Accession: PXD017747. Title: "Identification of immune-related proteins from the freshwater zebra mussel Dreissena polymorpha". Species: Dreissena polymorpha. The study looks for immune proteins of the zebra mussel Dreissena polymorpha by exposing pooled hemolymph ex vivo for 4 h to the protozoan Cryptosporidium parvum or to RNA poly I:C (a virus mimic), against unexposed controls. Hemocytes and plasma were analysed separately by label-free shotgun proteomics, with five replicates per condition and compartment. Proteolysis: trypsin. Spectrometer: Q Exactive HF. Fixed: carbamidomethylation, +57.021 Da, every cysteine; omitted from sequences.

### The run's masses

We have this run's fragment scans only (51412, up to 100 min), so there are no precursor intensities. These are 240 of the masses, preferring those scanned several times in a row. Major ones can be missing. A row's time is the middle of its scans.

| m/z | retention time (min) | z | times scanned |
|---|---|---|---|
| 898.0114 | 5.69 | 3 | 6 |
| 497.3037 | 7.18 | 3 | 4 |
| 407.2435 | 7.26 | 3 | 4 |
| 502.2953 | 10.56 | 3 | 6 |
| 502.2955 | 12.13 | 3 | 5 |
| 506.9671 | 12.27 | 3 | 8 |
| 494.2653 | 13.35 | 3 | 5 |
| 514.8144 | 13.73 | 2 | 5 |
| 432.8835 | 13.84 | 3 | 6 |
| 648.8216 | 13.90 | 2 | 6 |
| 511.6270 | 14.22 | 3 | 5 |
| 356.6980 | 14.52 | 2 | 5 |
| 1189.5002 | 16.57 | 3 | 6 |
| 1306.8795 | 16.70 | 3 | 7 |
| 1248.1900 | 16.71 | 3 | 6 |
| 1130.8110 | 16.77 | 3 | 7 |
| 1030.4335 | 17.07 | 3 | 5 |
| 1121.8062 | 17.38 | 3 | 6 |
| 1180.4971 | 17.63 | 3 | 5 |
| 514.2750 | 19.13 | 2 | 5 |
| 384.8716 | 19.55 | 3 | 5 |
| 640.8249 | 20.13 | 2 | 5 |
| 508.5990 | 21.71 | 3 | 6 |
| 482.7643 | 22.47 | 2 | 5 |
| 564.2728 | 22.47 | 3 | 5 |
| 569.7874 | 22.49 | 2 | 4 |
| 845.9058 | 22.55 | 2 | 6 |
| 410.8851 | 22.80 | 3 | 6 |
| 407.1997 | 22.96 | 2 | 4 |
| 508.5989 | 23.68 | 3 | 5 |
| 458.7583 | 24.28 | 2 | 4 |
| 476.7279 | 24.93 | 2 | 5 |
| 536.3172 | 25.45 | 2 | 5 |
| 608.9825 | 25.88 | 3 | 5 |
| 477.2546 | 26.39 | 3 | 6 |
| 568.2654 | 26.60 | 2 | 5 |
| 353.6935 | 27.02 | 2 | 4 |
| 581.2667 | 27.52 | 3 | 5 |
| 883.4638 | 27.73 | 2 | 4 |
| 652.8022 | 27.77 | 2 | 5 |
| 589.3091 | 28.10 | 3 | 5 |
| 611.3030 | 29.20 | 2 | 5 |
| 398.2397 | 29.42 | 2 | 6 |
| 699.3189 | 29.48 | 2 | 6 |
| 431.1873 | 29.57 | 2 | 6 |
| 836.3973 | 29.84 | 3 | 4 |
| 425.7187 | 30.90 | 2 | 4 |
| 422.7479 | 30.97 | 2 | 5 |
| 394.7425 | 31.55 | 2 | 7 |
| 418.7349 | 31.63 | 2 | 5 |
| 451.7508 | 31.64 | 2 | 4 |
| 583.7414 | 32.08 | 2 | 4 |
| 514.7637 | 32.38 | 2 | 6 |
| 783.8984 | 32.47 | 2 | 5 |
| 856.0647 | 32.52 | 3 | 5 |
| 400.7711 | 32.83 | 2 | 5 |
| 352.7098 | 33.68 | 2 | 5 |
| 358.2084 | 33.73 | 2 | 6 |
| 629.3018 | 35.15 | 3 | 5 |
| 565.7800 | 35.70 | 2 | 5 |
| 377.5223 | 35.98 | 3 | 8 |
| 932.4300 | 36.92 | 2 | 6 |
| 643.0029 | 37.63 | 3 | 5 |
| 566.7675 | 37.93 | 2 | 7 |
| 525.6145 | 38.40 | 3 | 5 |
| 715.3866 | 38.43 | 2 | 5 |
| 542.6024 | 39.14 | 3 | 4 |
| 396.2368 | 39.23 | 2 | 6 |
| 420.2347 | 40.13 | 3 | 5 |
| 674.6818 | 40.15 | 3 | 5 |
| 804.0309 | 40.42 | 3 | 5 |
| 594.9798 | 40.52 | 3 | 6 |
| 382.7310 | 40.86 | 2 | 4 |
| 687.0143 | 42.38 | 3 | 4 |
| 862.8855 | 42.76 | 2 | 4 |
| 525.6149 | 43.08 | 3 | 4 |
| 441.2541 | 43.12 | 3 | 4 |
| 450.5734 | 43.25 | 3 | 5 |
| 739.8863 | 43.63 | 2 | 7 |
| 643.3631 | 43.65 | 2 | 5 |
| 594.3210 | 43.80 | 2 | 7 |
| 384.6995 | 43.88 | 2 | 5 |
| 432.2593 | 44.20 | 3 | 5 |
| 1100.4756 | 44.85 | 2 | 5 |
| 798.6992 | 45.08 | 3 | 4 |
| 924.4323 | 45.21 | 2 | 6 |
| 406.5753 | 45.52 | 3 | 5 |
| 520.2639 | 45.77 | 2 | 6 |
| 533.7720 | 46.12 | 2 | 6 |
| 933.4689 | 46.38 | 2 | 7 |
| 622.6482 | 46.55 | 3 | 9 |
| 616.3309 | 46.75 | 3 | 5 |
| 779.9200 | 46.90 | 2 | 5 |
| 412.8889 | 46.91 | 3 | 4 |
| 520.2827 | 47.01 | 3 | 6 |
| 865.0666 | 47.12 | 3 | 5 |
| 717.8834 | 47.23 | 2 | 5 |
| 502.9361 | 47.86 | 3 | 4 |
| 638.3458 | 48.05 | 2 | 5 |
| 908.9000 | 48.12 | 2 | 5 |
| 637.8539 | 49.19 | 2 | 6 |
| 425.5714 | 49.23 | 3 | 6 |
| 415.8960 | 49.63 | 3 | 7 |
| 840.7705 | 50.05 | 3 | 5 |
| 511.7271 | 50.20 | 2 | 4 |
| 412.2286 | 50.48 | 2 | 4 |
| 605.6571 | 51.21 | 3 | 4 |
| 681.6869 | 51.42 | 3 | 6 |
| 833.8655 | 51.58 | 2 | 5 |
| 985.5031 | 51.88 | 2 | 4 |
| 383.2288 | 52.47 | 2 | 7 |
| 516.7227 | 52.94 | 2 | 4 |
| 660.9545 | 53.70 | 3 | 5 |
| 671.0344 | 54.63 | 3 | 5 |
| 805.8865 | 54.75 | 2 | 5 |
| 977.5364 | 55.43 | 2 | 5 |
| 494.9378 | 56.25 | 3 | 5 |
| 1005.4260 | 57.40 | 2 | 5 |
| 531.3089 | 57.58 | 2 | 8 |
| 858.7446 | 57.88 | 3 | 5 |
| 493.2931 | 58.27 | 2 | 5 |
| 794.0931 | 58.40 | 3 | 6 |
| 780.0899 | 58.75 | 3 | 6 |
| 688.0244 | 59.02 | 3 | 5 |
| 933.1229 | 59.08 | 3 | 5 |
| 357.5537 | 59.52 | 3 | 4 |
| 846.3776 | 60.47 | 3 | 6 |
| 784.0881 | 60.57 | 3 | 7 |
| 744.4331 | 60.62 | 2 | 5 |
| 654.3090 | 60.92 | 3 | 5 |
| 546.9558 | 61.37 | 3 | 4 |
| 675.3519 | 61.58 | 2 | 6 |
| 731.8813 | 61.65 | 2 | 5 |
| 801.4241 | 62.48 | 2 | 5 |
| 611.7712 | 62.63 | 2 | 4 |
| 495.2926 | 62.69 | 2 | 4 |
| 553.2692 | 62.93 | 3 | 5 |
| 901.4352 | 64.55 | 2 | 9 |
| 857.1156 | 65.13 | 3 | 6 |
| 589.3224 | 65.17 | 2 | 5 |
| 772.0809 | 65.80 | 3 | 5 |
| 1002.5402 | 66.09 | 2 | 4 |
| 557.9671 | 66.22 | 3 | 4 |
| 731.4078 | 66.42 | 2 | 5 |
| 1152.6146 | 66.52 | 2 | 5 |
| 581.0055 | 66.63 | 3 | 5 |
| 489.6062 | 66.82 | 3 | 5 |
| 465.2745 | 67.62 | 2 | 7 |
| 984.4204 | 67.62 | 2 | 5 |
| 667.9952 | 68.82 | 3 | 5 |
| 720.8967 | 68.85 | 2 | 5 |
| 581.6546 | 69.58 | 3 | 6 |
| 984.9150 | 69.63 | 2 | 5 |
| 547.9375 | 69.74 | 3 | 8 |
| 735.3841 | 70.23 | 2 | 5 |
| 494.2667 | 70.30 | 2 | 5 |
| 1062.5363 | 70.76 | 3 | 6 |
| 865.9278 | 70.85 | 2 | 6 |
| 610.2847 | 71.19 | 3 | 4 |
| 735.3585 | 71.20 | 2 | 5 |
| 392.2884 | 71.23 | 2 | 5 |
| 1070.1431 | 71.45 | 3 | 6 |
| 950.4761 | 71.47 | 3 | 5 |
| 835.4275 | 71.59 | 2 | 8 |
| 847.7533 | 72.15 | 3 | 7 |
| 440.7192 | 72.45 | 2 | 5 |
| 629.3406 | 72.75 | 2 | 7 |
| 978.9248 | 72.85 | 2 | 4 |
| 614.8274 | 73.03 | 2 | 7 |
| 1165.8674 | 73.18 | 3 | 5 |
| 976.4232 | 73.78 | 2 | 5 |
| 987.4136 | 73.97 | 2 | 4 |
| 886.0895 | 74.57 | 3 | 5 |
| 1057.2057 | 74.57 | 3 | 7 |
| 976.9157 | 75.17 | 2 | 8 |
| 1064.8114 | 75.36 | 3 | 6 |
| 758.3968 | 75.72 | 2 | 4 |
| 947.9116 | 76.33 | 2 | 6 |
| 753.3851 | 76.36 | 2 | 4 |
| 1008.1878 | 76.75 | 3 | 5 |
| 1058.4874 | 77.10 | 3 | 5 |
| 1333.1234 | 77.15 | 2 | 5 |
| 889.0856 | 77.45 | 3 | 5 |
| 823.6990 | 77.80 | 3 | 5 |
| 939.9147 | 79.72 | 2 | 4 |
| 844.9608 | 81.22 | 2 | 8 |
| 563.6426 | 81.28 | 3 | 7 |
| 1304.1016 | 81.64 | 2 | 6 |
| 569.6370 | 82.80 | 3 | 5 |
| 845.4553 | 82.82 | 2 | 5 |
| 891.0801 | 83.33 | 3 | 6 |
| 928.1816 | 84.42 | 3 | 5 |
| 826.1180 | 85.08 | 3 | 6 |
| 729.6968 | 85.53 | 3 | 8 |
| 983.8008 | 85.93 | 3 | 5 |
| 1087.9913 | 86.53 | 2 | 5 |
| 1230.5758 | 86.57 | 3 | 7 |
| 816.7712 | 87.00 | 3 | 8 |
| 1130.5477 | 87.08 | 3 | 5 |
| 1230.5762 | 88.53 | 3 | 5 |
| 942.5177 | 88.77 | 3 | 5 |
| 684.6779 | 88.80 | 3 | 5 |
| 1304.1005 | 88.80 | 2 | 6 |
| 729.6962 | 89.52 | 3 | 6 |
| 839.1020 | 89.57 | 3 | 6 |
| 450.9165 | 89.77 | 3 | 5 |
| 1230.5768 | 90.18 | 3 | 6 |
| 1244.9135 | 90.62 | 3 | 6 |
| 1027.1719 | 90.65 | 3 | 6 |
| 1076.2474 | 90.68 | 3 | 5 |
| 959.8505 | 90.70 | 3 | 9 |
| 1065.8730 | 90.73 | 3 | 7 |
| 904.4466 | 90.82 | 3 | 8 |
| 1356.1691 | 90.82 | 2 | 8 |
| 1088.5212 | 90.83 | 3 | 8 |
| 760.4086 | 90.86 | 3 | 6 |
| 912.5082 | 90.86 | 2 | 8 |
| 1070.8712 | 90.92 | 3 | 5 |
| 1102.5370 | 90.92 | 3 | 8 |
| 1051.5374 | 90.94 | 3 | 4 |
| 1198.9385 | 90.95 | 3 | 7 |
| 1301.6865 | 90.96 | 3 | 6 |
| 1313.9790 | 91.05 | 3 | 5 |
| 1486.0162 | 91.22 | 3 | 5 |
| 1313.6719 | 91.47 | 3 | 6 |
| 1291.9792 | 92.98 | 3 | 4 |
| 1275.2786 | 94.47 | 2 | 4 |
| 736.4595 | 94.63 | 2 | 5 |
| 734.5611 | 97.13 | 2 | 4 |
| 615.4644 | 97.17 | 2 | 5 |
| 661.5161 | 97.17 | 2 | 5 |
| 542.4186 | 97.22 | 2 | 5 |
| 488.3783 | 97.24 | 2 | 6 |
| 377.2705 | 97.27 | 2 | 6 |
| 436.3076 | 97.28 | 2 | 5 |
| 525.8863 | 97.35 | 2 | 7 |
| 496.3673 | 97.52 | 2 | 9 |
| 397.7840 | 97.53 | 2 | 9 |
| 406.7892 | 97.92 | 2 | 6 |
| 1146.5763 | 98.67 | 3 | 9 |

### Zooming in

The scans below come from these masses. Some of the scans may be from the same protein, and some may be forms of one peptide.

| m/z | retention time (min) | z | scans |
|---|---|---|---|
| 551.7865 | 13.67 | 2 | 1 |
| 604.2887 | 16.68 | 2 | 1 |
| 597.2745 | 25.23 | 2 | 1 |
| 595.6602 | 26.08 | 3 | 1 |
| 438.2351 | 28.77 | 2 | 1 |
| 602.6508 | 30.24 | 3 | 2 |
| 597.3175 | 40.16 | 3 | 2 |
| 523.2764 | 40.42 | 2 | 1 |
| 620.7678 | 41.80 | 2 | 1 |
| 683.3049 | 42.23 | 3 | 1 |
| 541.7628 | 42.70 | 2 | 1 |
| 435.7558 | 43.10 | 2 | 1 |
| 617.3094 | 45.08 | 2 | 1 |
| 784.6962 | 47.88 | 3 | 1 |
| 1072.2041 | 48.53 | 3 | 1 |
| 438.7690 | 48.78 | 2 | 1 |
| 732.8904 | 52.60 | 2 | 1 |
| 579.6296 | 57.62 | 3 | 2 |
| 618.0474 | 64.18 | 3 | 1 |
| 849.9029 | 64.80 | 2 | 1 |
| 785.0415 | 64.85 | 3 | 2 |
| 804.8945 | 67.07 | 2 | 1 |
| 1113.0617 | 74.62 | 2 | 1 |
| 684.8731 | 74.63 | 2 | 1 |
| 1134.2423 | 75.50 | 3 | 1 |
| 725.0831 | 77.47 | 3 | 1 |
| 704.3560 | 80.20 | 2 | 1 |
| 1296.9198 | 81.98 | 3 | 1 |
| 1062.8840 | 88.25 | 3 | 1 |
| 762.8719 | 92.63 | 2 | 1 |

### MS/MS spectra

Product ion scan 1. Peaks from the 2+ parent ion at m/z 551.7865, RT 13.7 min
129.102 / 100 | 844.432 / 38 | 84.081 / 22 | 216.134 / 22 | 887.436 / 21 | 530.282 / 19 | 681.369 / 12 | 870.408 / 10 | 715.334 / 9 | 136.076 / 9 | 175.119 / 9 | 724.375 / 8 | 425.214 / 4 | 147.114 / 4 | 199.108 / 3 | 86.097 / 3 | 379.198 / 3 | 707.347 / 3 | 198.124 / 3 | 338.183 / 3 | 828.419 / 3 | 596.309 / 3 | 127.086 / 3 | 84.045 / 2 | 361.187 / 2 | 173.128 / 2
Interpretation: SKYQK[+43.0058]SYR 0.90
Marked peaks: 84.045 = imm. Q-NH3, 84.081 = imm. K-NH3, 136.076 = imm. Y, 175.119 = y1, 198.124 = b2-H2O, 199.108 = b2-NH3, 216.134 = b2, 338.183 = y2, 361.187 = b3-H2O, 379.198 = b3, 425.214 = y3, 596.309 = y4, 707.347 = y5-NH3, 724.375 = y5, 870.408 = y6-NH3, 887.436 = y6

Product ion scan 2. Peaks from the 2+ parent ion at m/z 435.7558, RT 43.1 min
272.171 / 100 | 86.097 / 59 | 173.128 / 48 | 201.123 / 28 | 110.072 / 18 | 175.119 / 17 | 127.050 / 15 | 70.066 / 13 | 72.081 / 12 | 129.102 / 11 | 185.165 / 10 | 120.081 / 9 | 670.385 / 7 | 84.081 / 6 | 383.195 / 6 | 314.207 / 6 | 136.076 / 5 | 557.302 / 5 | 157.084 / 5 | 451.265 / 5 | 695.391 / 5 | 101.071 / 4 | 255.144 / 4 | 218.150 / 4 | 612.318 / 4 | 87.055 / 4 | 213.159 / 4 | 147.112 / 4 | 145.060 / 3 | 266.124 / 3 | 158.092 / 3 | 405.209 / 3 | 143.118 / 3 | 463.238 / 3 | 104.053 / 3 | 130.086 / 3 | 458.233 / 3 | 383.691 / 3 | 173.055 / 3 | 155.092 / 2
Interpretation: SLLVADPR 0.98
Marked peaks: 70.066 = imm. P, 72.081 = imm. V, 86.097 = imm. L/I, 158.092 = y1-NH3, 173.128 = a2, 175.119 = y1, 185.165 = int LV-CO, 201.123 = b2, 213.159 = int LV, 255.144 = y2-NH3, 272.171 = y2, 314.207 = b3, 383.195 = int VADP, 458.233 = y4, 557.302 = y5, 670.385 = y6

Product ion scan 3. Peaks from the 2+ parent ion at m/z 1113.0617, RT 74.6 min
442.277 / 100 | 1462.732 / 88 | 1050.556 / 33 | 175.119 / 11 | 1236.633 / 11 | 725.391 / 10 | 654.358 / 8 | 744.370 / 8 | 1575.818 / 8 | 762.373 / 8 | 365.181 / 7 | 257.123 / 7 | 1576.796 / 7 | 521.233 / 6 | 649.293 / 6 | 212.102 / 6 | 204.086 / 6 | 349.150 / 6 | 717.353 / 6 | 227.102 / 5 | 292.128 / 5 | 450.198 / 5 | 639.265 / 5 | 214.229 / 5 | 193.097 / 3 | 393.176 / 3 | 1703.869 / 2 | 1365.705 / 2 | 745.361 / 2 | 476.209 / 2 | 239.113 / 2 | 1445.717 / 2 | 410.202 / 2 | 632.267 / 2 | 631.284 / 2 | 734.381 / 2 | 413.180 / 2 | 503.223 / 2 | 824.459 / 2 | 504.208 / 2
Interpretation: ATGYQQLPEWPEVAPDPAVR with an M+1 precursor 0.99
Marked peaks: 175.119 = y1, 212.102 = b3-H2O, 227.102 = int PE, 257.123 = int QQ, 292.128 = int YQ, 349.150 = int GYQ, 365.181 = a4, 393.176 = b4, 413.180 = int PEW, 442.277 = y4, 450.198 = int TGYQ, 503.223 = b5-H2O, 504.208 = b5-NH3, 521.233 = b5, 631.284 = b6-H2O, 632.267 = b6-NH3, 649.293 = b6, 654.358 = y6, 725.391 = y7, 734.381 = a7, 744.370 = b7-H2O, 762.373 = b7, 824.459 = y8, 1050.556 = y10, 1236.633 = y11, 1445.717 = y13-NH3, 1462.732 = y13, 1575.818 = y14, 1703.869 = y15

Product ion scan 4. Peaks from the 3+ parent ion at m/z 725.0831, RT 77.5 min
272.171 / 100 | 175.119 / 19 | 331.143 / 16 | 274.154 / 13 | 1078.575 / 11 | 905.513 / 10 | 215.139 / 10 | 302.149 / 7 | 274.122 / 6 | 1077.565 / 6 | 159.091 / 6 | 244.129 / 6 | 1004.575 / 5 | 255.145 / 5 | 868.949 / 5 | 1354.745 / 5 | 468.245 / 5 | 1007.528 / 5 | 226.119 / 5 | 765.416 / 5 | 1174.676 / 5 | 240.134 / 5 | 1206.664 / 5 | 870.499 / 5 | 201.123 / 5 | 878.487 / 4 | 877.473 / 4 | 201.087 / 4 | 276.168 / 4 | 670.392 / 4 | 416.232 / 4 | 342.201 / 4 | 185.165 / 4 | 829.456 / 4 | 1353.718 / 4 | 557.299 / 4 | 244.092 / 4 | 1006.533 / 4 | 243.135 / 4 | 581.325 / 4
Interpretation: EIKDLLLAYDKSLLVADPR with an M+1 precursor 0.90
Marked peaks: 175.119 = y1, 201.123 = int SL, 215.139 = a2, 243.135 = b2, 244.129 = int KD, 255.145 = y2-NH3, 272.171 = y2, 342.201 = int DLL, 468.245 = b4-H2O, 557.299 = y5, 581.325 = b5-H2O, 670.392 = y6, 870.499 = y8

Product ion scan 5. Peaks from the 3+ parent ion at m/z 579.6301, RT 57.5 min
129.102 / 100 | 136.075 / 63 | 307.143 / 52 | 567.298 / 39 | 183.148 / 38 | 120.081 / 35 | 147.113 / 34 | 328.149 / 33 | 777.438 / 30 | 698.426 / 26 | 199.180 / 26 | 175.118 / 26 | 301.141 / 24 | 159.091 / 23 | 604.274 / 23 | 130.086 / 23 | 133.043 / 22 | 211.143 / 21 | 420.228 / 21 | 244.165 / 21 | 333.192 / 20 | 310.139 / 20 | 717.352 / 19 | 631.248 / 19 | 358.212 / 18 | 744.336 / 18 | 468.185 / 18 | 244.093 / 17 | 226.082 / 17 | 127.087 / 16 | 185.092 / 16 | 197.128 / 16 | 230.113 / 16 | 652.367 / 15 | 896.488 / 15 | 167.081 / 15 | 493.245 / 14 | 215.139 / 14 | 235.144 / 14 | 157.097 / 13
Interpretation: KMTDQINEPIFLCK 0.99
Marked peaks: 120.081 = imm. F, 129.102 = y1-H2O, 130.086 = y1-NH3, 133.043 = imm. C(cam), 147.113 = y1, 307.143 = y2, 333.192 = a3, 358.212 = int PIF, 420.228 = y3, 567.298 = y4, 604.274 = b5, 717.352 = b6, 777.438 = y6

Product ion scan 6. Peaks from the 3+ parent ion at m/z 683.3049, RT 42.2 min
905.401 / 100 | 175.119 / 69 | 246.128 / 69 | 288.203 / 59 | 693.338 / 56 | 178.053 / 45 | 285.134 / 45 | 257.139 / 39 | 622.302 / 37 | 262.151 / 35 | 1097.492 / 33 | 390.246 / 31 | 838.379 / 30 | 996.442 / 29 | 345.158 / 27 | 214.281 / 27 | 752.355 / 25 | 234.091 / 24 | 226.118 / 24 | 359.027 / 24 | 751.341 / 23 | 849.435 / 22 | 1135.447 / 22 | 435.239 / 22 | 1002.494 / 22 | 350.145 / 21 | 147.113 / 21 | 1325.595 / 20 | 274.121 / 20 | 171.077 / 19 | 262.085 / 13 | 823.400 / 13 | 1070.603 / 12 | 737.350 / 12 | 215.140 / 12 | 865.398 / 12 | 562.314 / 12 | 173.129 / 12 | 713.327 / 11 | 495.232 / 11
Interpretation: CTLNPHDLTGTSETQMSR 0.90
Marked peaks: 175.119 = y1, 234.091 = a2, 262.085 = b2, 262.151 = y2, 350.145 = int PHD, 622.302 = y5, 751.341 = y6, 838.379 = y7, 996.442 = y9, 1097.492 = y10, 1325.595 = y12

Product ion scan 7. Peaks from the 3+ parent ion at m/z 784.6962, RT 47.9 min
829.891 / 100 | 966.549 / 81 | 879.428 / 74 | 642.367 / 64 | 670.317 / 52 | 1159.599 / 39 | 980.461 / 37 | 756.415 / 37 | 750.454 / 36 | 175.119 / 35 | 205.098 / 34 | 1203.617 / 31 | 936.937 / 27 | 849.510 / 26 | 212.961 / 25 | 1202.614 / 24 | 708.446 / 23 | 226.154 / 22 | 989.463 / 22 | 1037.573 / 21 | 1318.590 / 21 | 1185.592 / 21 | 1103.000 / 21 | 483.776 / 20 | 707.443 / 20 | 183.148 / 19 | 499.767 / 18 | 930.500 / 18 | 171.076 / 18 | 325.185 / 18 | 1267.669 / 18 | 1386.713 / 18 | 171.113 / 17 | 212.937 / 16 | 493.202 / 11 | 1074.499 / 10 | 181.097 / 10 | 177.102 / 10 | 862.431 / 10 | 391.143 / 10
Interpretation: FGSTSDVPSRPSSYVDYASSSR 0.90
Marked peaks: 175.119 = y1, 177.102 = a2, 205.098 = b2, 391.143 = int STSD, 670.317 = y6, 829.891 = y15++, 879.428 = y16++, 936.937 = y17++, 980.461 = y18++, 1074.499 = y20++, 1103.000 = y21++, 1318.590 = y12

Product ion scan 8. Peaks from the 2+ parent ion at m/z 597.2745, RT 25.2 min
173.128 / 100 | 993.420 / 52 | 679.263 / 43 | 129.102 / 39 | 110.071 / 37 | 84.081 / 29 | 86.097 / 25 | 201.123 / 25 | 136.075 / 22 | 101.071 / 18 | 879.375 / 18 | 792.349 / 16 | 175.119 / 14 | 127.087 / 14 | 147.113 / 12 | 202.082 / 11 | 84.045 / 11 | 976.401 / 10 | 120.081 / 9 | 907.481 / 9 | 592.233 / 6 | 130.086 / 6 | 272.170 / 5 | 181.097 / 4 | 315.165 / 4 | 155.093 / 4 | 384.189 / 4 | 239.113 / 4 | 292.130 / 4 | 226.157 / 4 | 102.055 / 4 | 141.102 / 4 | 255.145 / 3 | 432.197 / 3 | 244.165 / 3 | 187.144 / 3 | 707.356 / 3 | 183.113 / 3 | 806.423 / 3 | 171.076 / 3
Interpretation: TVNSLSCCPR 0.99
Marked peaks: 86.097 = imm. L/I, 173.128 = a2, 175.119 = y1, 183.113 = b2-H2O, 201.123 = b2, 202.082 = int NS, 255.145 = y2-NH3, 272.170 = y2, 315.165 = b3, 384.189 = b4-H2O, 432.197 = y3, 592.233 = y4, 679.263 = y5, 792.349 = y6, 879.375 = y7, 976.401 = y8-NH3, 993.420 = y8

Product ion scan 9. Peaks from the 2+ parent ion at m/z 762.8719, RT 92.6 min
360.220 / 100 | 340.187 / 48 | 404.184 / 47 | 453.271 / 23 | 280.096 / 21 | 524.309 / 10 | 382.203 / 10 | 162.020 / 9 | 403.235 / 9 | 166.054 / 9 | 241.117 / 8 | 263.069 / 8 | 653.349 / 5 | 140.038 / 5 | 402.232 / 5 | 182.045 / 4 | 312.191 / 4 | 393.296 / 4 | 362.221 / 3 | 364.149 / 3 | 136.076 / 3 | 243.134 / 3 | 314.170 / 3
Interpretation: not identified

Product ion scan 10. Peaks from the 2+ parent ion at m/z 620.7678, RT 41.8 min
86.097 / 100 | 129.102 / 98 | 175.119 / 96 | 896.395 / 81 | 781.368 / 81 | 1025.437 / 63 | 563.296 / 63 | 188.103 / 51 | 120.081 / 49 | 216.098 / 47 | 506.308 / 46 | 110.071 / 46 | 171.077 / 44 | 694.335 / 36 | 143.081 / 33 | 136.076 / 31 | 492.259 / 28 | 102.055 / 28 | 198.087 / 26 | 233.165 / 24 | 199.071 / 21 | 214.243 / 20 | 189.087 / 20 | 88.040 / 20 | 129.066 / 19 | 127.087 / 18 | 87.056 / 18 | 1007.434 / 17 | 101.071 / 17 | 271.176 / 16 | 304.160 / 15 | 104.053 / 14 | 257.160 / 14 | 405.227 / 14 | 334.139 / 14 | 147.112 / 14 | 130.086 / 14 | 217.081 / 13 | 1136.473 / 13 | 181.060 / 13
Interpretation: NTEDSMASMVR 0.99
Marked peaks: 87.056 = a1, 88.040 = imm. D, 102.055 = imm. E, 104.053 = imm. M, 175.119 = y1, 188.103 = a2, 198.087 = b2-H2O, 199.071 = b2-NH3, 216.098 = b2, 257.160 = y2-NH3, 405.227 = y3, 492.259 = y4, 563.296 = y5, 694.335 = y6, 781.368 = y7, 896.395 = y8, 1007.434 = y9-H2O, 1025.437 = y9

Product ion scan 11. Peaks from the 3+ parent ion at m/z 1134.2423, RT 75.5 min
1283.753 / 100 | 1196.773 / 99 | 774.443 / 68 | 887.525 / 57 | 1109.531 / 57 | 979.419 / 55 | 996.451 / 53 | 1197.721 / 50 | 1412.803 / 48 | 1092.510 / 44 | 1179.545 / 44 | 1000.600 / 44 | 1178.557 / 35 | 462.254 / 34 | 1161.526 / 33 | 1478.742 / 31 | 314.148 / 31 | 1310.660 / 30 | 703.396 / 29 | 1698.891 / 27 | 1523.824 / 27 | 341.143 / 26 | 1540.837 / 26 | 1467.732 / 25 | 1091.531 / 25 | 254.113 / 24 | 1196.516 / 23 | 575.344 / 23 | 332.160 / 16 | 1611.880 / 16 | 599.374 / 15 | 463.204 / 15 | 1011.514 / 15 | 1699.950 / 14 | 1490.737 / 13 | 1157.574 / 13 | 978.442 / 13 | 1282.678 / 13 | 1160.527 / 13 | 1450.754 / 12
Interpretation: QAGHSAASSAGALSPSSSFSAQESPVLLAQIDSLK with an M+1 precursor 0.90
Marked peaks: 462.254 = y4, 463.204 = b11++, 575.344 = y5, 703.396 = y6, 774.443 = y7, 887.525 = y8, 978.442 = b12-H2O, 979.419 = b12-NH3, 996.451 = b12, 1000.600 = y9, 1091.531 = b13-H2O, 1092.510 = b13-NH3, 1109.531 = b13, 1178.557 = b14-H2O, 1179.545 = b14-NH3, 1283.753 = y12, 1412.803 = y13, 1523.824 = y14-NH3, 1540.837 = y14, 1611.880 = y15

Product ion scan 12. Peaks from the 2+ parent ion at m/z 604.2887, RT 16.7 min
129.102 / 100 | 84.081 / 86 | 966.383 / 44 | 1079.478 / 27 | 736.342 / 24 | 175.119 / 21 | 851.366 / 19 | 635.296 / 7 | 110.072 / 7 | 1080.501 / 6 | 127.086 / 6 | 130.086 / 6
Interpretation: KLDDTTNNMR 0.99
Marked peaks: 84.081 = imm. K-NH3, 175.119 = y1, 635.296 = y5, 736.342 = y6, 851.366 = y7, 1079.478 = y9

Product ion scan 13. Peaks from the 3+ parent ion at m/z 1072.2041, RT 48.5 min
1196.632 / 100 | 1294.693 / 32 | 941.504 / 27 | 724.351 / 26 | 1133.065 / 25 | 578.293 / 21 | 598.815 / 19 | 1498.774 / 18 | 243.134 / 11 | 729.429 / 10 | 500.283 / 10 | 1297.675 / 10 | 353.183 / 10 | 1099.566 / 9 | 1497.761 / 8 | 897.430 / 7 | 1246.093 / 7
Interpretation: IEEPPGTPQPGPSTSAGIEATPGTPDTKPVER with an M+1 precursor 0.90
Marked peaks: 243.134 = b2, 353.183 = int PPGT, 500.283 = y4, 578.293 = int PPGTPQ, 598.815 = y11++, 724.351 = b7, 729.429 = y6, 941.504 = y8, 1099.566 = y10, 1133.065 = y23++, 1196.632 = y11, 1297.675 = y12, 1497.761 = y14, 1498.774 = y14 isotope

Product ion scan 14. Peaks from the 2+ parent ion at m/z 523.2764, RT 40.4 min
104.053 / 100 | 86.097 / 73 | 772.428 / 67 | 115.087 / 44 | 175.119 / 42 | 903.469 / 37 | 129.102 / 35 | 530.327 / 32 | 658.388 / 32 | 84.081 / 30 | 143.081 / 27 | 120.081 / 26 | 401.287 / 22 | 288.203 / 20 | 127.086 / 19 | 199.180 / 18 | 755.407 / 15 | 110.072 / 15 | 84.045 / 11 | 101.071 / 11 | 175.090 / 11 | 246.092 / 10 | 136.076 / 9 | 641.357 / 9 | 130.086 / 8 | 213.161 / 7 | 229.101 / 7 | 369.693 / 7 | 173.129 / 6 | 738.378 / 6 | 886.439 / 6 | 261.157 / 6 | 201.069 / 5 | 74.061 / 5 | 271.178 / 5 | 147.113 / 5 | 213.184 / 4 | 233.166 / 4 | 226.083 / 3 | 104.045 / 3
Interpretation: AAMNQELLR 0.99
Marked peaks: 84.045 = imm. E-H2O, 86.097 = imm. L/I, 101.071 = imm. Q, 104.053 = imm. M, 115.087 = a2, 143.081 = b2, 175.119 = y1, 246.092 = int MN, 271.178 = y2-NH3, 288.203 = y2, 401.287 = y3, 530.327 = y4, 641.357 = y5-NH3, 658.388 = y5, 755.407 = y6-NH3, 772.428 = y6, 886.439 = y7-NH3, 903.469 = y7

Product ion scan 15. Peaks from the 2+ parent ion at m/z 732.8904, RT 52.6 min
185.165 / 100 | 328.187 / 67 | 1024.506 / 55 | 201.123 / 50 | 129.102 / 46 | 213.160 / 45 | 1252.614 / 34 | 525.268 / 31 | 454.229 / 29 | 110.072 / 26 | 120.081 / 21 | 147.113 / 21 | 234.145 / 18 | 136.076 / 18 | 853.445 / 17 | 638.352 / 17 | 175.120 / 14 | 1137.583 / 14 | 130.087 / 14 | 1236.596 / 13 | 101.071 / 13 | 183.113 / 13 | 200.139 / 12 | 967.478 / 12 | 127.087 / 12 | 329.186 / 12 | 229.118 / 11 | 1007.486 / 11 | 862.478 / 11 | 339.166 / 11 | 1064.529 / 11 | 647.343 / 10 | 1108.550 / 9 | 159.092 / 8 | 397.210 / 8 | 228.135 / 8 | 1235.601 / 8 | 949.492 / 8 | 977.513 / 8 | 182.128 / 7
Interpretation: IVDIGNSQLAGYSK 0.99
Marked peaks: 101.071 = imm. Q, 129.102 = y1-H2O, 130.087 = y1-NH3, 136.076 = imm. Y, 147.113 = y1, 185.165 = a2, 201.123 = int DI-CO, 213.160 = b2, 229.118 = int DI, 234.145 = y2, 328.187 = b3, 397.210 = y3, 454.229 = y4, 525.268 = y5, 638.352 = y6, 853.445 = y8, 967.478 = y9, 1007.486 = y10-NH3, 1024.506 = y10, 1137.583 = y11, 1235.601 = y12-NH3, 1252.614 = y12

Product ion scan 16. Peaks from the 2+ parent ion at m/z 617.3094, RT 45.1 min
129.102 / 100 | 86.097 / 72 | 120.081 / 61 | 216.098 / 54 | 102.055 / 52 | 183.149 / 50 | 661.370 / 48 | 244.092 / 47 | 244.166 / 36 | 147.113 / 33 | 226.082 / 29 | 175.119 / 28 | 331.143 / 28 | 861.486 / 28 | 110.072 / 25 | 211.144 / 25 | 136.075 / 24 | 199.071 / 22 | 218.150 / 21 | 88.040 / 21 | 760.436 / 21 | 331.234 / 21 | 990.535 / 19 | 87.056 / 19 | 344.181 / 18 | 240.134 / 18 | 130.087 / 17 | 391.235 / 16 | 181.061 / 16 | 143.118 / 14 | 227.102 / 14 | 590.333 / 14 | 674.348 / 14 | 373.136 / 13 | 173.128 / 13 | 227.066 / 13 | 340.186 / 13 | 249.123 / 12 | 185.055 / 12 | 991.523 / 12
Interpretation: NEETVACVLAK 0.99
Marked peaks: 86.097 = imm. L/I, 87.056 = a1, 102.055 = imm. E, 129.102 = y1-H2O, 130.087 = y1-NH3, 147.113 = y1, 216.098 = a2, 218.150 = y2, 226.082 = b2-H2O, 227.066 = b2-NH3, 244.092 = b2, 331.143 = int VAC, 331.234 = y3, 373.136 = b3, 590.333 = y5, 661.370 = y6, 760.436 = y7, 861.486 = y8, 990.535 = y9

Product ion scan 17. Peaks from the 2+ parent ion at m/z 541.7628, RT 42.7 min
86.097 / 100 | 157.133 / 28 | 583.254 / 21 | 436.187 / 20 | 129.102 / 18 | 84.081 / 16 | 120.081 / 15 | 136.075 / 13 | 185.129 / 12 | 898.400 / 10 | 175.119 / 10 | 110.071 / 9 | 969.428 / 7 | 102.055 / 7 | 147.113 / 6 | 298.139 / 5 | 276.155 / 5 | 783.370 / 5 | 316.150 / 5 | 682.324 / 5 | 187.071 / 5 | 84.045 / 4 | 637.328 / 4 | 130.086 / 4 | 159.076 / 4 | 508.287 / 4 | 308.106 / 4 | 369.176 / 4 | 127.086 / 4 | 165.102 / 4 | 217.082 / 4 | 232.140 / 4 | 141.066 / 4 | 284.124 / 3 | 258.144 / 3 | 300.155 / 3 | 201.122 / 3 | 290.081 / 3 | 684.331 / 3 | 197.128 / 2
Interpretation: IADTVFCEK 0.99
Marked peaks: 84.045 = imm. E-H2O, 84.081 = imm. K-NH3, 86.097 = imm. L/I, 102.055 = imm. E, 120.081 = imm. F, 129.102 = y1-H2O, 130.086 = y1-NH3, 147.113 = y1, 157.133 = a2, 159.076 = int AD-CO, 185.129 = b2, 187.071 = int AD, 201.122 = int TV, 217.082 = int DT, 258.144 = y2-H2O, 276.155 = y2, 290.081 = int CE, 298.139 = int DTV-H2O, 300.155 = b3, 308.106 = int FC, 316.150 = int DTV, 436.187 = y3, 583.254 = y4, 682.324 = y5, 783.370 = y6, 898.400 = y7, 969.428 = y8

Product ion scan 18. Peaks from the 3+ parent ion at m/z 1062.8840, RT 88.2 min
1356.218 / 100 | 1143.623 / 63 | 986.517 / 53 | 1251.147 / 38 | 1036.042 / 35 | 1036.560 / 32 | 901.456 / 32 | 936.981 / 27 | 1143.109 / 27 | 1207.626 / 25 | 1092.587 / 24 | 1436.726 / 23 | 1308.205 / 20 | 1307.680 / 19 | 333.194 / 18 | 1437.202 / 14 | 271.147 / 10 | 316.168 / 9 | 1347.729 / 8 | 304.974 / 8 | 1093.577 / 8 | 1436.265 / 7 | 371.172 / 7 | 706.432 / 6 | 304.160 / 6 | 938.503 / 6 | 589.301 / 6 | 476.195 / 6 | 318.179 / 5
Interpretation: IAMCPLSETLVVAGTAGQVVVLQMEREER 0.90
Marked peaks: 304.160 = y2, 316.168 = b3, 371.172 = int CPL, 476.195 = b4, 589.301 = y4, 901.456 = y16++, 936.981 = y17++, 986.517 = y18++, 1036.042 = y19++, 1092.587 = y20++, 1143.109 = y21++, 1207.626 = y22++, 1251.147 = y23++, 1307.680 = y24++, 1356.218 = y25++

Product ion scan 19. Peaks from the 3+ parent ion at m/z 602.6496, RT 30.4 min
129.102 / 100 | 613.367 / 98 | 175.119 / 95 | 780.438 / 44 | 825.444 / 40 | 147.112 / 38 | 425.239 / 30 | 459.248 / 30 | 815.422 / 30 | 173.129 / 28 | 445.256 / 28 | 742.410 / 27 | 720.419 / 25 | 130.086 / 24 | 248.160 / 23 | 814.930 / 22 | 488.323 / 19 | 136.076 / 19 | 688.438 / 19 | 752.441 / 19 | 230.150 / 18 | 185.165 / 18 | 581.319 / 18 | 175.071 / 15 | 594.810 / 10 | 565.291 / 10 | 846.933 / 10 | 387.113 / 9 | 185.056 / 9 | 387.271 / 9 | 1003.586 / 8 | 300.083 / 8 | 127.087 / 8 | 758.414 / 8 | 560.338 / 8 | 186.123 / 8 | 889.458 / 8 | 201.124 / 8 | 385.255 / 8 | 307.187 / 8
Interpretation: INGRPIEHM[+15.9949]EPEVLR 0.99
Marked peaks: 175.119 = y1, 307.187 = y5++, 387.271 = y3, 459.248 = b8++, 581.319 = p-CH4SO+++, 613.367 = y5, 742.410 = y6, 752.441 = a7, 780.438 = b7, 814.930 = y14-CH4SO++, 825.444 = y7-CH4SO, 846.933 = y14++

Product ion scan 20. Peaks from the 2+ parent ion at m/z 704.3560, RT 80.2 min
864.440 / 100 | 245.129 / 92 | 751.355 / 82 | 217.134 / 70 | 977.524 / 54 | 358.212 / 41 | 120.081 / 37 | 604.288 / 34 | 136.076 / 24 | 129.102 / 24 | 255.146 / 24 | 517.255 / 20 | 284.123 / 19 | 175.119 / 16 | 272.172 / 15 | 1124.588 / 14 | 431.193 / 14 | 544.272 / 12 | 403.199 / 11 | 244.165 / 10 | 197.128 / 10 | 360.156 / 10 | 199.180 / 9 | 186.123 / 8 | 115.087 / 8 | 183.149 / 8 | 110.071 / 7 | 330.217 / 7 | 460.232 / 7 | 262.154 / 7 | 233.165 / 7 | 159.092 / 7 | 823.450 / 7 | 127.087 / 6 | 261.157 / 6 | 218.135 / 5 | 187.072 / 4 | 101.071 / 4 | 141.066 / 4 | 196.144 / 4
Interpretation: ADPFIIFSGGMPR 0.99
Marked peaks: 120.081 = imm. F, 175.119 = y1, 187.072 = b2, 217.134 = int PF-CO, 218.135 = int PF-CO isotope, 245.129 = int PF, 255.146 = y2-NH3, 272.172 = y2, 284.123 = b3, 358.212 = int PFI, 360.156 = int DPF, 403.199 = a4, 431.193 = b4, 460.232 = y4, 517.255 = y5, 544.272 = b5, 604.288 = y6, 751.355 = y7, 864.440 = y8, 977.524 = y9, 1124.588 = y10

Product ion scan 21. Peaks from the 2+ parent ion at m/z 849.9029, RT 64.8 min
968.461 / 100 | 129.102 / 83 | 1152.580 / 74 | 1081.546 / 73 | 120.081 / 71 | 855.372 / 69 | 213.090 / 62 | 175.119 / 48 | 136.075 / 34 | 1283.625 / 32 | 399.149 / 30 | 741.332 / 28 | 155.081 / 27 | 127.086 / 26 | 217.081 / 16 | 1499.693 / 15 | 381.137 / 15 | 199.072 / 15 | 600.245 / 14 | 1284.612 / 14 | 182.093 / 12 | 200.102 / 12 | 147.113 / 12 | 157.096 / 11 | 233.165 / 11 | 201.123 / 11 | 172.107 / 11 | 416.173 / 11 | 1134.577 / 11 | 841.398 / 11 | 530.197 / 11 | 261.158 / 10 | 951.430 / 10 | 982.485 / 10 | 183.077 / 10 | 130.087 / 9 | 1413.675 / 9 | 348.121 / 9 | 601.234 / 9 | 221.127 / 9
Interpretation: QASEMAILNANYMSR 0.99
Marked peaks: 136.075 = imm. Y, 172.107 = a2, 175.119 = y1, 182.093 = b2-H2O, 183.077 = b2-NH3, 199.072 = int SE-H2O, 200.102 = b2, 217.081 = int SE, 348.121 = int SEM, 399.149 = b4-NH3, 416.173 = b4, 530.197 = b5-NH3, 600.245 = b6-H2O, 601.234 = b6-NH3, 741.332 = y6, 841.398 = p-NH3++, 855.372 = y7, 951.430 = y8-NH3, 968.461 = y8, 1081.546 = y9, 1134.577 = y10-H2O, 1152.580 = y10, 1283.625 = y11, 1499.693 = y13

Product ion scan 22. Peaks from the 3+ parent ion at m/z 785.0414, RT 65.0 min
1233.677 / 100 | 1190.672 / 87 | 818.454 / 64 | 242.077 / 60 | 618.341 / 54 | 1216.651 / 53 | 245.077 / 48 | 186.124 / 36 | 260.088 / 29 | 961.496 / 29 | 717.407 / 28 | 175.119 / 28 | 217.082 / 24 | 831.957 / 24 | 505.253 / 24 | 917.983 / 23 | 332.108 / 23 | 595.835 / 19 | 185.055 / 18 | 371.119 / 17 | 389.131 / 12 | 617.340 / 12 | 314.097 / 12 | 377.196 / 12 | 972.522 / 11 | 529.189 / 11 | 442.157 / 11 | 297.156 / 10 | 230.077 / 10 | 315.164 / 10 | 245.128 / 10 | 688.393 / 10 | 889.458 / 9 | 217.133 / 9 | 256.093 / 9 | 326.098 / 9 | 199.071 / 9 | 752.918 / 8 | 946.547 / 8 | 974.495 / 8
Interpretation: unidentified

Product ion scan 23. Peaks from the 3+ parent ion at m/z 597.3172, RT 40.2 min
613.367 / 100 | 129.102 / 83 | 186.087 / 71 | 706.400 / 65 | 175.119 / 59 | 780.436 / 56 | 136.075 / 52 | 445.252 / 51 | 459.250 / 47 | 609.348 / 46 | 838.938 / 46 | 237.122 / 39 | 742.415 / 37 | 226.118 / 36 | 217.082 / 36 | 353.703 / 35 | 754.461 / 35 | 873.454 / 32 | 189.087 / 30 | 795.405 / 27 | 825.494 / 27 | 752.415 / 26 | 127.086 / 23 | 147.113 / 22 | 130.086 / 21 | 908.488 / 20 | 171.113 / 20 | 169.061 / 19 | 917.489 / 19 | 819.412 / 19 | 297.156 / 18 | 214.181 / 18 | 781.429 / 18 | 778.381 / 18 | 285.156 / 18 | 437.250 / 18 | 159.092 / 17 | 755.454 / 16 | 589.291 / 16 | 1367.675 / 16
Relative to scan 19, the neutral mass is about 16.00 Da lighter. Shared peaks include that scan's b7, b8++, y1, y5 and y6. Moved by the same mass, divided by the ion's charge: scan 19's y14++ to 838.938.
Interpretation: INGRPIEHMEPEVLR 0.99
Marked peaks: 175.119 = y1, 285.156 = b3, 459.250 = b8++, 589.291 = b10++, 613.367 = y5, 742.415 = y6, 780.436 = b7, 838.938 = y14++, 873.454 = y7, 917.489 = b8

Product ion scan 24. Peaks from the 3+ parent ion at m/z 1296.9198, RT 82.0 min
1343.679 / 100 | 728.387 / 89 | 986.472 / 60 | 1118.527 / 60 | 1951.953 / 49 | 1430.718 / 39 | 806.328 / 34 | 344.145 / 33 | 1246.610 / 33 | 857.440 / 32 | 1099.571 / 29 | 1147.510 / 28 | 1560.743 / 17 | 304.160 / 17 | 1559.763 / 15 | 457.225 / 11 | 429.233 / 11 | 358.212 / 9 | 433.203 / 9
Interpretation: IDDIYGDQNLVCSCPPMSTYESPFIEEPVVEER 0.90
Marked peaks: 304.160 = y2, 344.145 = b3, 358.212 = int PFI, 429.233 = a4, 433.203 = y3, 457.225 = b4, 728.387 = y6, 857.440 = y7, 986.472 = y8, 1099.571 = y9, 1118.527 = y19++, 1147.510 = b10, 1246.610 = b11, 1343.679 = y11, 1430.718 = y12, 1559.763 = y13

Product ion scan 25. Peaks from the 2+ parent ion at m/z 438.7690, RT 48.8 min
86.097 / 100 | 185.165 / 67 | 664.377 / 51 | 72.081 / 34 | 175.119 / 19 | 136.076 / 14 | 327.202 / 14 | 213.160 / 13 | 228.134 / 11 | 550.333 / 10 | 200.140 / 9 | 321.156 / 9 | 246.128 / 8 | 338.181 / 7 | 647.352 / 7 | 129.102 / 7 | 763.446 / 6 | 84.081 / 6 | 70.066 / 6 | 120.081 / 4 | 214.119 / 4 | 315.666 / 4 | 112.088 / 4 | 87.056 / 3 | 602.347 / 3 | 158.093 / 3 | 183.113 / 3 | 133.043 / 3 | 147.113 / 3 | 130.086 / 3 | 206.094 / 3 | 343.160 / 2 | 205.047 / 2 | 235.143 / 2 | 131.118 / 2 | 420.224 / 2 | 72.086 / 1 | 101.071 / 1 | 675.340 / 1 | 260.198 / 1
Interpretation: LVNLVYR 0.99
Marked peaks: 72.081 = imm. V, 86.097 = imm. L/I, 87.056 = imm. N, 112.088 = imm. R-NH3, 136.076 = imm. Y, 158.093 = y1-NH3, 175.119 = y1, 185.165 = a2, 200.140 = int NL-CO, 213.160 = b2, 214.119 = int VN, 228.134 = int NL, 321.156 = y2-NH3, 327.202 = b3, 338.181 = y2, 420.224 = y3-NH3, 550.333 = y4, 647.352 = y5-NH3, 664.377 = y5, 763.446 = y6

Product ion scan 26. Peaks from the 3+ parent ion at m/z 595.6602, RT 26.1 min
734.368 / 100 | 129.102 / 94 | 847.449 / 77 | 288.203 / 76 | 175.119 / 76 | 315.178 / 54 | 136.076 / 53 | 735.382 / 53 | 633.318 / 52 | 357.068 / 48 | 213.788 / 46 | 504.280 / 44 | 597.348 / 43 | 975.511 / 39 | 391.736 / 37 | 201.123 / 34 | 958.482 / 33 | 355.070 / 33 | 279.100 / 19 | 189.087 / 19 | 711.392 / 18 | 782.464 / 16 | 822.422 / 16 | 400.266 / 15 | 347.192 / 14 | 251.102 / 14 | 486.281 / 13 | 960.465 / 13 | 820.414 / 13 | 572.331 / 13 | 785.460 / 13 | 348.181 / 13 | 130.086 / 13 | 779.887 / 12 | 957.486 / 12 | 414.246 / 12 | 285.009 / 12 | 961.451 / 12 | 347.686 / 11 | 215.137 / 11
Interpretation: GTRPGKNVQLTESEIR 0.99
Marked peaks: 175.119 = y1, 215.137 = int LT, 288.203 = y2, 315.178 = b3, 347.192 = b7-H2O++, 347.686 = b7-NH3++, 504.280 = y4, 597.348 = b6, 633.318 = y5, 711.392 = b7, 734.368 = y6, 847.449 = y7, 958.482 = y8-NH3, 975.511 = y8

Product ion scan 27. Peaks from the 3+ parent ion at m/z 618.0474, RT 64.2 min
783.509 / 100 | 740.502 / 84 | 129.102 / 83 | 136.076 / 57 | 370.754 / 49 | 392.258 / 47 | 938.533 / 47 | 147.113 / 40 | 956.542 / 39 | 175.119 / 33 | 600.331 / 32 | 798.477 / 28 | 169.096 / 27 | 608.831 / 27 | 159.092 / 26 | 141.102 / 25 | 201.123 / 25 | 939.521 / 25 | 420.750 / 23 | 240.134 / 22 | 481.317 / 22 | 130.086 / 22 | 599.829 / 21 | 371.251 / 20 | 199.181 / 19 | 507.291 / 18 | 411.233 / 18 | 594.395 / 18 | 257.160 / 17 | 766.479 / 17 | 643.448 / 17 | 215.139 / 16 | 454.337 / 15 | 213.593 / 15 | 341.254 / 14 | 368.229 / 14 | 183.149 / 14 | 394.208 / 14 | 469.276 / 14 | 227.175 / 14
Interpretation: KIVLTQDASLPAAK[+43.0058]LIK 0.35; else anything else 0.65
Marked peaks: 129.102 = y1-H2O, 130.086 = y1-NH3, 147.113 = y1, 240.134 = int PAA, 341.254 = b3, 392.258 = y7++, 411.233 = int PAAK[+43.0058], 454.337 = b4, 766.479 = y7-NH3, 783.509 = y7, 798.477 = b7, 938.533 = b9-H2O, 939.521 = b9-NH3, 956.542 = b9

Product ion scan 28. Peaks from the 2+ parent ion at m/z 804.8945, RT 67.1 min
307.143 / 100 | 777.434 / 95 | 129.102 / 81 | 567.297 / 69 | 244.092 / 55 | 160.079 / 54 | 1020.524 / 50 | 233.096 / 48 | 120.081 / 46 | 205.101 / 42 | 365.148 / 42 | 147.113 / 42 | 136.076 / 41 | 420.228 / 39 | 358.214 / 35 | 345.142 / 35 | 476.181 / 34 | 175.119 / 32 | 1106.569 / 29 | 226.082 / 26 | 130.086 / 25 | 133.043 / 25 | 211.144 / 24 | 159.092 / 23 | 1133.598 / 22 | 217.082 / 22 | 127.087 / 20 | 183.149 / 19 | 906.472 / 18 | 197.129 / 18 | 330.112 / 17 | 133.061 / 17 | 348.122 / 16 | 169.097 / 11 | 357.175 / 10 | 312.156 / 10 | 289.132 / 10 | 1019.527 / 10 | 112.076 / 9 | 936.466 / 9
Compared with scan 5, this peptide measures about 128.09 Da lighter. Shared peaks include scan 5's y1, y2, y3, y4 and y6. Moved by the same mass: that scan's b5 to 476.181 (b4 here).
Interpretation: MTDQINEPIFLCK 0.99
Marked peaks: 120.081 = imm. F, 129.102 = y1-H2O, 130.086 = y1-NH3, 133.043 = imm. C(cam), 147.113 = y1, 183.149 = int PI-CO, 205.101 = a2, 211.144 = int PI, 217.082 = int TD, 233.096 = b2, 244.092 = int DQ, 289.132 = y2-H2O, 307.143 = y2, 330.112 = b3-H2O, 345.142 = int TDQ, 348.122 = b3, 357.175 = int DQI, 358.214 = int PIF, 420.228 = y3, 476.181 = b4, 567.297 = y4, 777.434 = y6, 906.472 = y7, 1020.524 = y8, 1133.598 = y9

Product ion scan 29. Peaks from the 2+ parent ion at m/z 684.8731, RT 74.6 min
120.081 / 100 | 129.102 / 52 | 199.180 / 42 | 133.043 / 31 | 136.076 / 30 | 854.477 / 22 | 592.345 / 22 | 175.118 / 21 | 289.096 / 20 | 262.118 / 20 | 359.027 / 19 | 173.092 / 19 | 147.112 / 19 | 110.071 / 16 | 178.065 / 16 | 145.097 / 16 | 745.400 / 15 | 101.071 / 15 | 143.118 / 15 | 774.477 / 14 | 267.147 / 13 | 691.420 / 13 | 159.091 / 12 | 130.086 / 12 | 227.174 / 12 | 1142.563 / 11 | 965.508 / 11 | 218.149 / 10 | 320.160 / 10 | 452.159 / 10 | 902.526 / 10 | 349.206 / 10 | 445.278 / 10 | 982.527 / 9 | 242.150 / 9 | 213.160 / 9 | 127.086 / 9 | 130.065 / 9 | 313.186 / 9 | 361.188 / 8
Interpretation: LLCQYVFNLAK 0.99
Marked peaks: 101.071 = imm. Q, 120.081 = imm. F, 129.102 = y1-H2O, 130.086 = y1-NH3, 133.043 = imm. C(cam), 136.076 = imm. Y, 147.112 = y1, 199.180 = a2, 218.149 = y2, 227.174 = b2, 262.118 = int FN, 289.096 = int CQ, 361.188 = int VFN, 445.278 = y4, 452.159 = int CQY, 592.345 = y5, 691.420 = y6, 854.477 = y7, 965.508 = y8-NH3, 982.527 = y8, 1142.563 = y9

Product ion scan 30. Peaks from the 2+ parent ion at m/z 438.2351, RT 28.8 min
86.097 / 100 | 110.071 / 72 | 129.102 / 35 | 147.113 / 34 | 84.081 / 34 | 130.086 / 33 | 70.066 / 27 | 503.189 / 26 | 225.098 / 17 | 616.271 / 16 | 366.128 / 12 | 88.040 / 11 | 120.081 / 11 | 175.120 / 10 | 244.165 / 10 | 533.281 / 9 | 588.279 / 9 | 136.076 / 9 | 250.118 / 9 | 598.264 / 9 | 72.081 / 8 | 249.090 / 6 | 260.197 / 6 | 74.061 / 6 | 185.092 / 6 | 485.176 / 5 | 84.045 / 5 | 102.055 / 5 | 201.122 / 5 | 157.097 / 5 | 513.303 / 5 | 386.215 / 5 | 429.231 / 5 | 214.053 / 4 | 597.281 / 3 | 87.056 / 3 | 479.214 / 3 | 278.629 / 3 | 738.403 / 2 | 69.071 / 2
Interpretation: HSYDLIK 0.98
Marked peaks: 84.081 = imm. K-NH3, 86.097 = imm. L/I, 88.040 = imm. D, 110.071 = imm. H, 129.102 = y1-H2O, 130.086 = y1-NH3, 136.076 = imm. Y, 147.113 = y1, 225.098 = b2, 260.197 = y2, 366.128 = int SYD, 429.231 = p-H2O++, 479.214 = int SYDL, 485.176 = b4-H2O, 503.189 = b4, 588.279 = a5, 598.264 = b5-H2O, 616.271 = b5, 738.403 = y6

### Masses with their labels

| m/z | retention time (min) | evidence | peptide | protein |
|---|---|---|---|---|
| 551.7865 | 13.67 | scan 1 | SKYQK[+43.0058]SYR | Small ribosomal subunit protein uS9 (A0A9D4MRP1) |
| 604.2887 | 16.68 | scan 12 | KLDDTTNNMR | Dynein associated protein domain-containing protein (A0A9D4LER7) |
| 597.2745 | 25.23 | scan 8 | TVNSLSCCPR | Dynein associated protein domain-containing protein (A0A9D4LER7) |
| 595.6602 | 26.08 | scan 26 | GTRPGKNVQLTESEIR | Serine/threonine-protein phosphatase (A0A9D4N0A9) |
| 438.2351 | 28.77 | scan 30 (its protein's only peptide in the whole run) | HSYDLIK | Uncharacterized protein (A0A9D4NH77) (rests on one peptide) |
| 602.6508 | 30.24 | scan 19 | INGRPIEHM[+15.9949]EPEVLR | Small ribosomal subunit protein uS9 (A0A9D4MRP1) |
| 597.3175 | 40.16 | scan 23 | INGRPIEHMEPEVLR | Small ribosomal subunit protein uS9 (A0A9D4MRP1) |
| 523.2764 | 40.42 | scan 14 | AAMNQELLR | UTP--glucose-1-phosphate uridylyltransferase (A0A9D4QXW2) |
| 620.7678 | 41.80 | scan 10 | NTEDSMASMVR | Lethal giant larvae homologue 2 domain-containing protein (A0A9D4RMQ0) |
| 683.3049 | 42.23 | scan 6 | CTLNPHDLTGTSETQMSR | Lethal giant larvae homologue 2 domain-containing protein (A0A9D4RMQ0) |
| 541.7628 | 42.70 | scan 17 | IADTVFCEK | acid phosphatase (A0A9D4CAV0) |
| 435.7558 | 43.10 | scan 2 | SLLVADPR | Small ribosomal subunit protein uS9 (A0A9D4MRP1) |
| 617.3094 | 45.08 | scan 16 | NEETVACVLAK | Lethal giant larvae homologue 2 domain-containing protein (A0A9D4RMQ0) |
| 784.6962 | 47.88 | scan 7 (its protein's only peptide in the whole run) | FGSTSDVPSRPSSYVDYASSSR | cGMP-dependent protein kinase interacting domain-containing protein (A0A9D4DDA3) (rests on one peptide) |
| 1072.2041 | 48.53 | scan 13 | IEEPPGTPQPGPSTSAGIEATPGTPDTKPVER with an M+1 precursor | Lethal giant larvae homologue 2 domain-containing protein (A0A9D4RMQ0) |
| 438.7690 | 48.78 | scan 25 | LVNLVYR | acid phosphatase (A0A9D4CAV0) |
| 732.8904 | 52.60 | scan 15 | IVDIGNSQLAGYSK | Lethal giant larvae homologue 2 domain-containing protein (A0A9D4RMQ0) |
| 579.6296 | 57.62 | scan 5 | KMTDQINEPIFLCK | Asparagine--tRNA ligase, cytoplasmic (A0A9D4QSH3) |
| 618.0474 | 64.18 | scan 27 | KIVLTQDASLPAAK[+43.0058]LIK (only a guess) | Asparagine--tRNA ligase, cytoplasmic (A0A9D4QSH3), if the peptide is right |
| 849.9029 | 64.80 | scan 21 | QASEMAILNANYMSR | glycine dehydrogenase (aminomethyl-transferring) (A0A9D4HCN5) |
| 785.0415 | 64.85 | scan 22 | unknown | - |
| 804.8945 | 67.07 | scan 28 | MTDQINEPIFLCK | Asparagine--tRNA ligase, cytoplasmic (A0A9D4QSH3) |
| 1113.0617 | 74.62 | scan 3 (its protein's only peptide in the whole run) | ATGYQQLPEWPEVAPDPAVR with an M+1 precursor | AP-3 complex subunit beta (A0A9D4DQQ3) (rests on one peptide) |
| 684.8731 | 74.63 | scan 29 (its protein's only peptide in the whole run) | LLCQYVFNLAK | AP-3 complex subunit beta (A0A9D4DQQ3) (rests on one peptide) |
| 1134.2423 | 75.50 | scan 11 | QAGHSAASSAGALSPSSSFSAQESPVLLAQIDSLK with an M+1 precursor | Dynein associated protein domain-containing protein (A0A9D4LER7) |
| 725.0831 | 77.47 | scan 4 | EIKDLLLAYDKSLLVADPR with an M+1 precursor | Small ribosomal subunit protein uS9 (A0A9D4MRP1) |
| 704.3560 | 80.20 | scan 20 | ADPFIIFSGGMPR | Lethal giant larvae homologue 2 domain-containing protein (A0A9D4RMQ0) |
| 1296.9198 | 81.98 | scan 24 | IDDIYGDQNLVCSCPPMSTYESPFIEEPVVEER | glycine dehydrogenase (aminomethyl-transferring) (A0A9D4HCN5) |
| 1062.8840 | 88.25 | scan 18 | IAMCPLSETLVVAGTAGQVVVLQMEREER | Lethal giant larvae homologue 2 domain-containing protein (A0A9D4RMQ0) |
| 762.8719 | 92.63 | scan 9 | unknown | - |

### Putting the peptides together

- Scans 1, 2, 4, 19 and 23: 4 peptides of Small ribosomal subunit protein uS9 (DPMN_006283, A0A9D4MRP1). These scans cover residues 34-48, 107-125 and 139-146 of its 146 residues.
- Scans 3 and 29: 2 peptides of AP-3 complex subunit beta (DPMN_186652, A0A9D4DQQ3). These scans cover residues 681-691 and 762-781 of its 1054 residues.
- Scans 5 and 28: 2 peptides of Asparagine--tRNA ligase, cytoplasmic (DPMN_115453, A0A9D4QSH3). These scans cover residues 435-448 of its 557 residues. Scan 27 may belong here too.
- Scans 6, 10, 13, 15, 16, 18 and 20: 7 peptides of Lethal giant larvae homologue 2 domain-containing protein (DPMN_035225, A0A9D4RMQ0). These scans cover residues 288-300, 404-417, 509-537, 625-642, 678-709, 715-725 and 767-777 of its 1100 residues.
- Scans 8, 11 and 12: 3 peptides of Dynein associated protein domain-containing protein (DPMN_098472, A0A9D4LER7). These scans cover residues 370-379, 425-459 and 531-540 of its 660 residues.
- Scans 17 and 25: 2 peptides of acid phosphatase (DPMN_063219, A0A9D4CAV0). These scans cover residues 27-33 and 200-208 of its 431 residues.
- Scans 21 and 24: 2 peptides of glycine dehydrogenase (aminomethyl-transferring) (DPMN_105065, A0A9D4HCN5). These scans cover residues 266-280 and 427-459 of its 463 residues.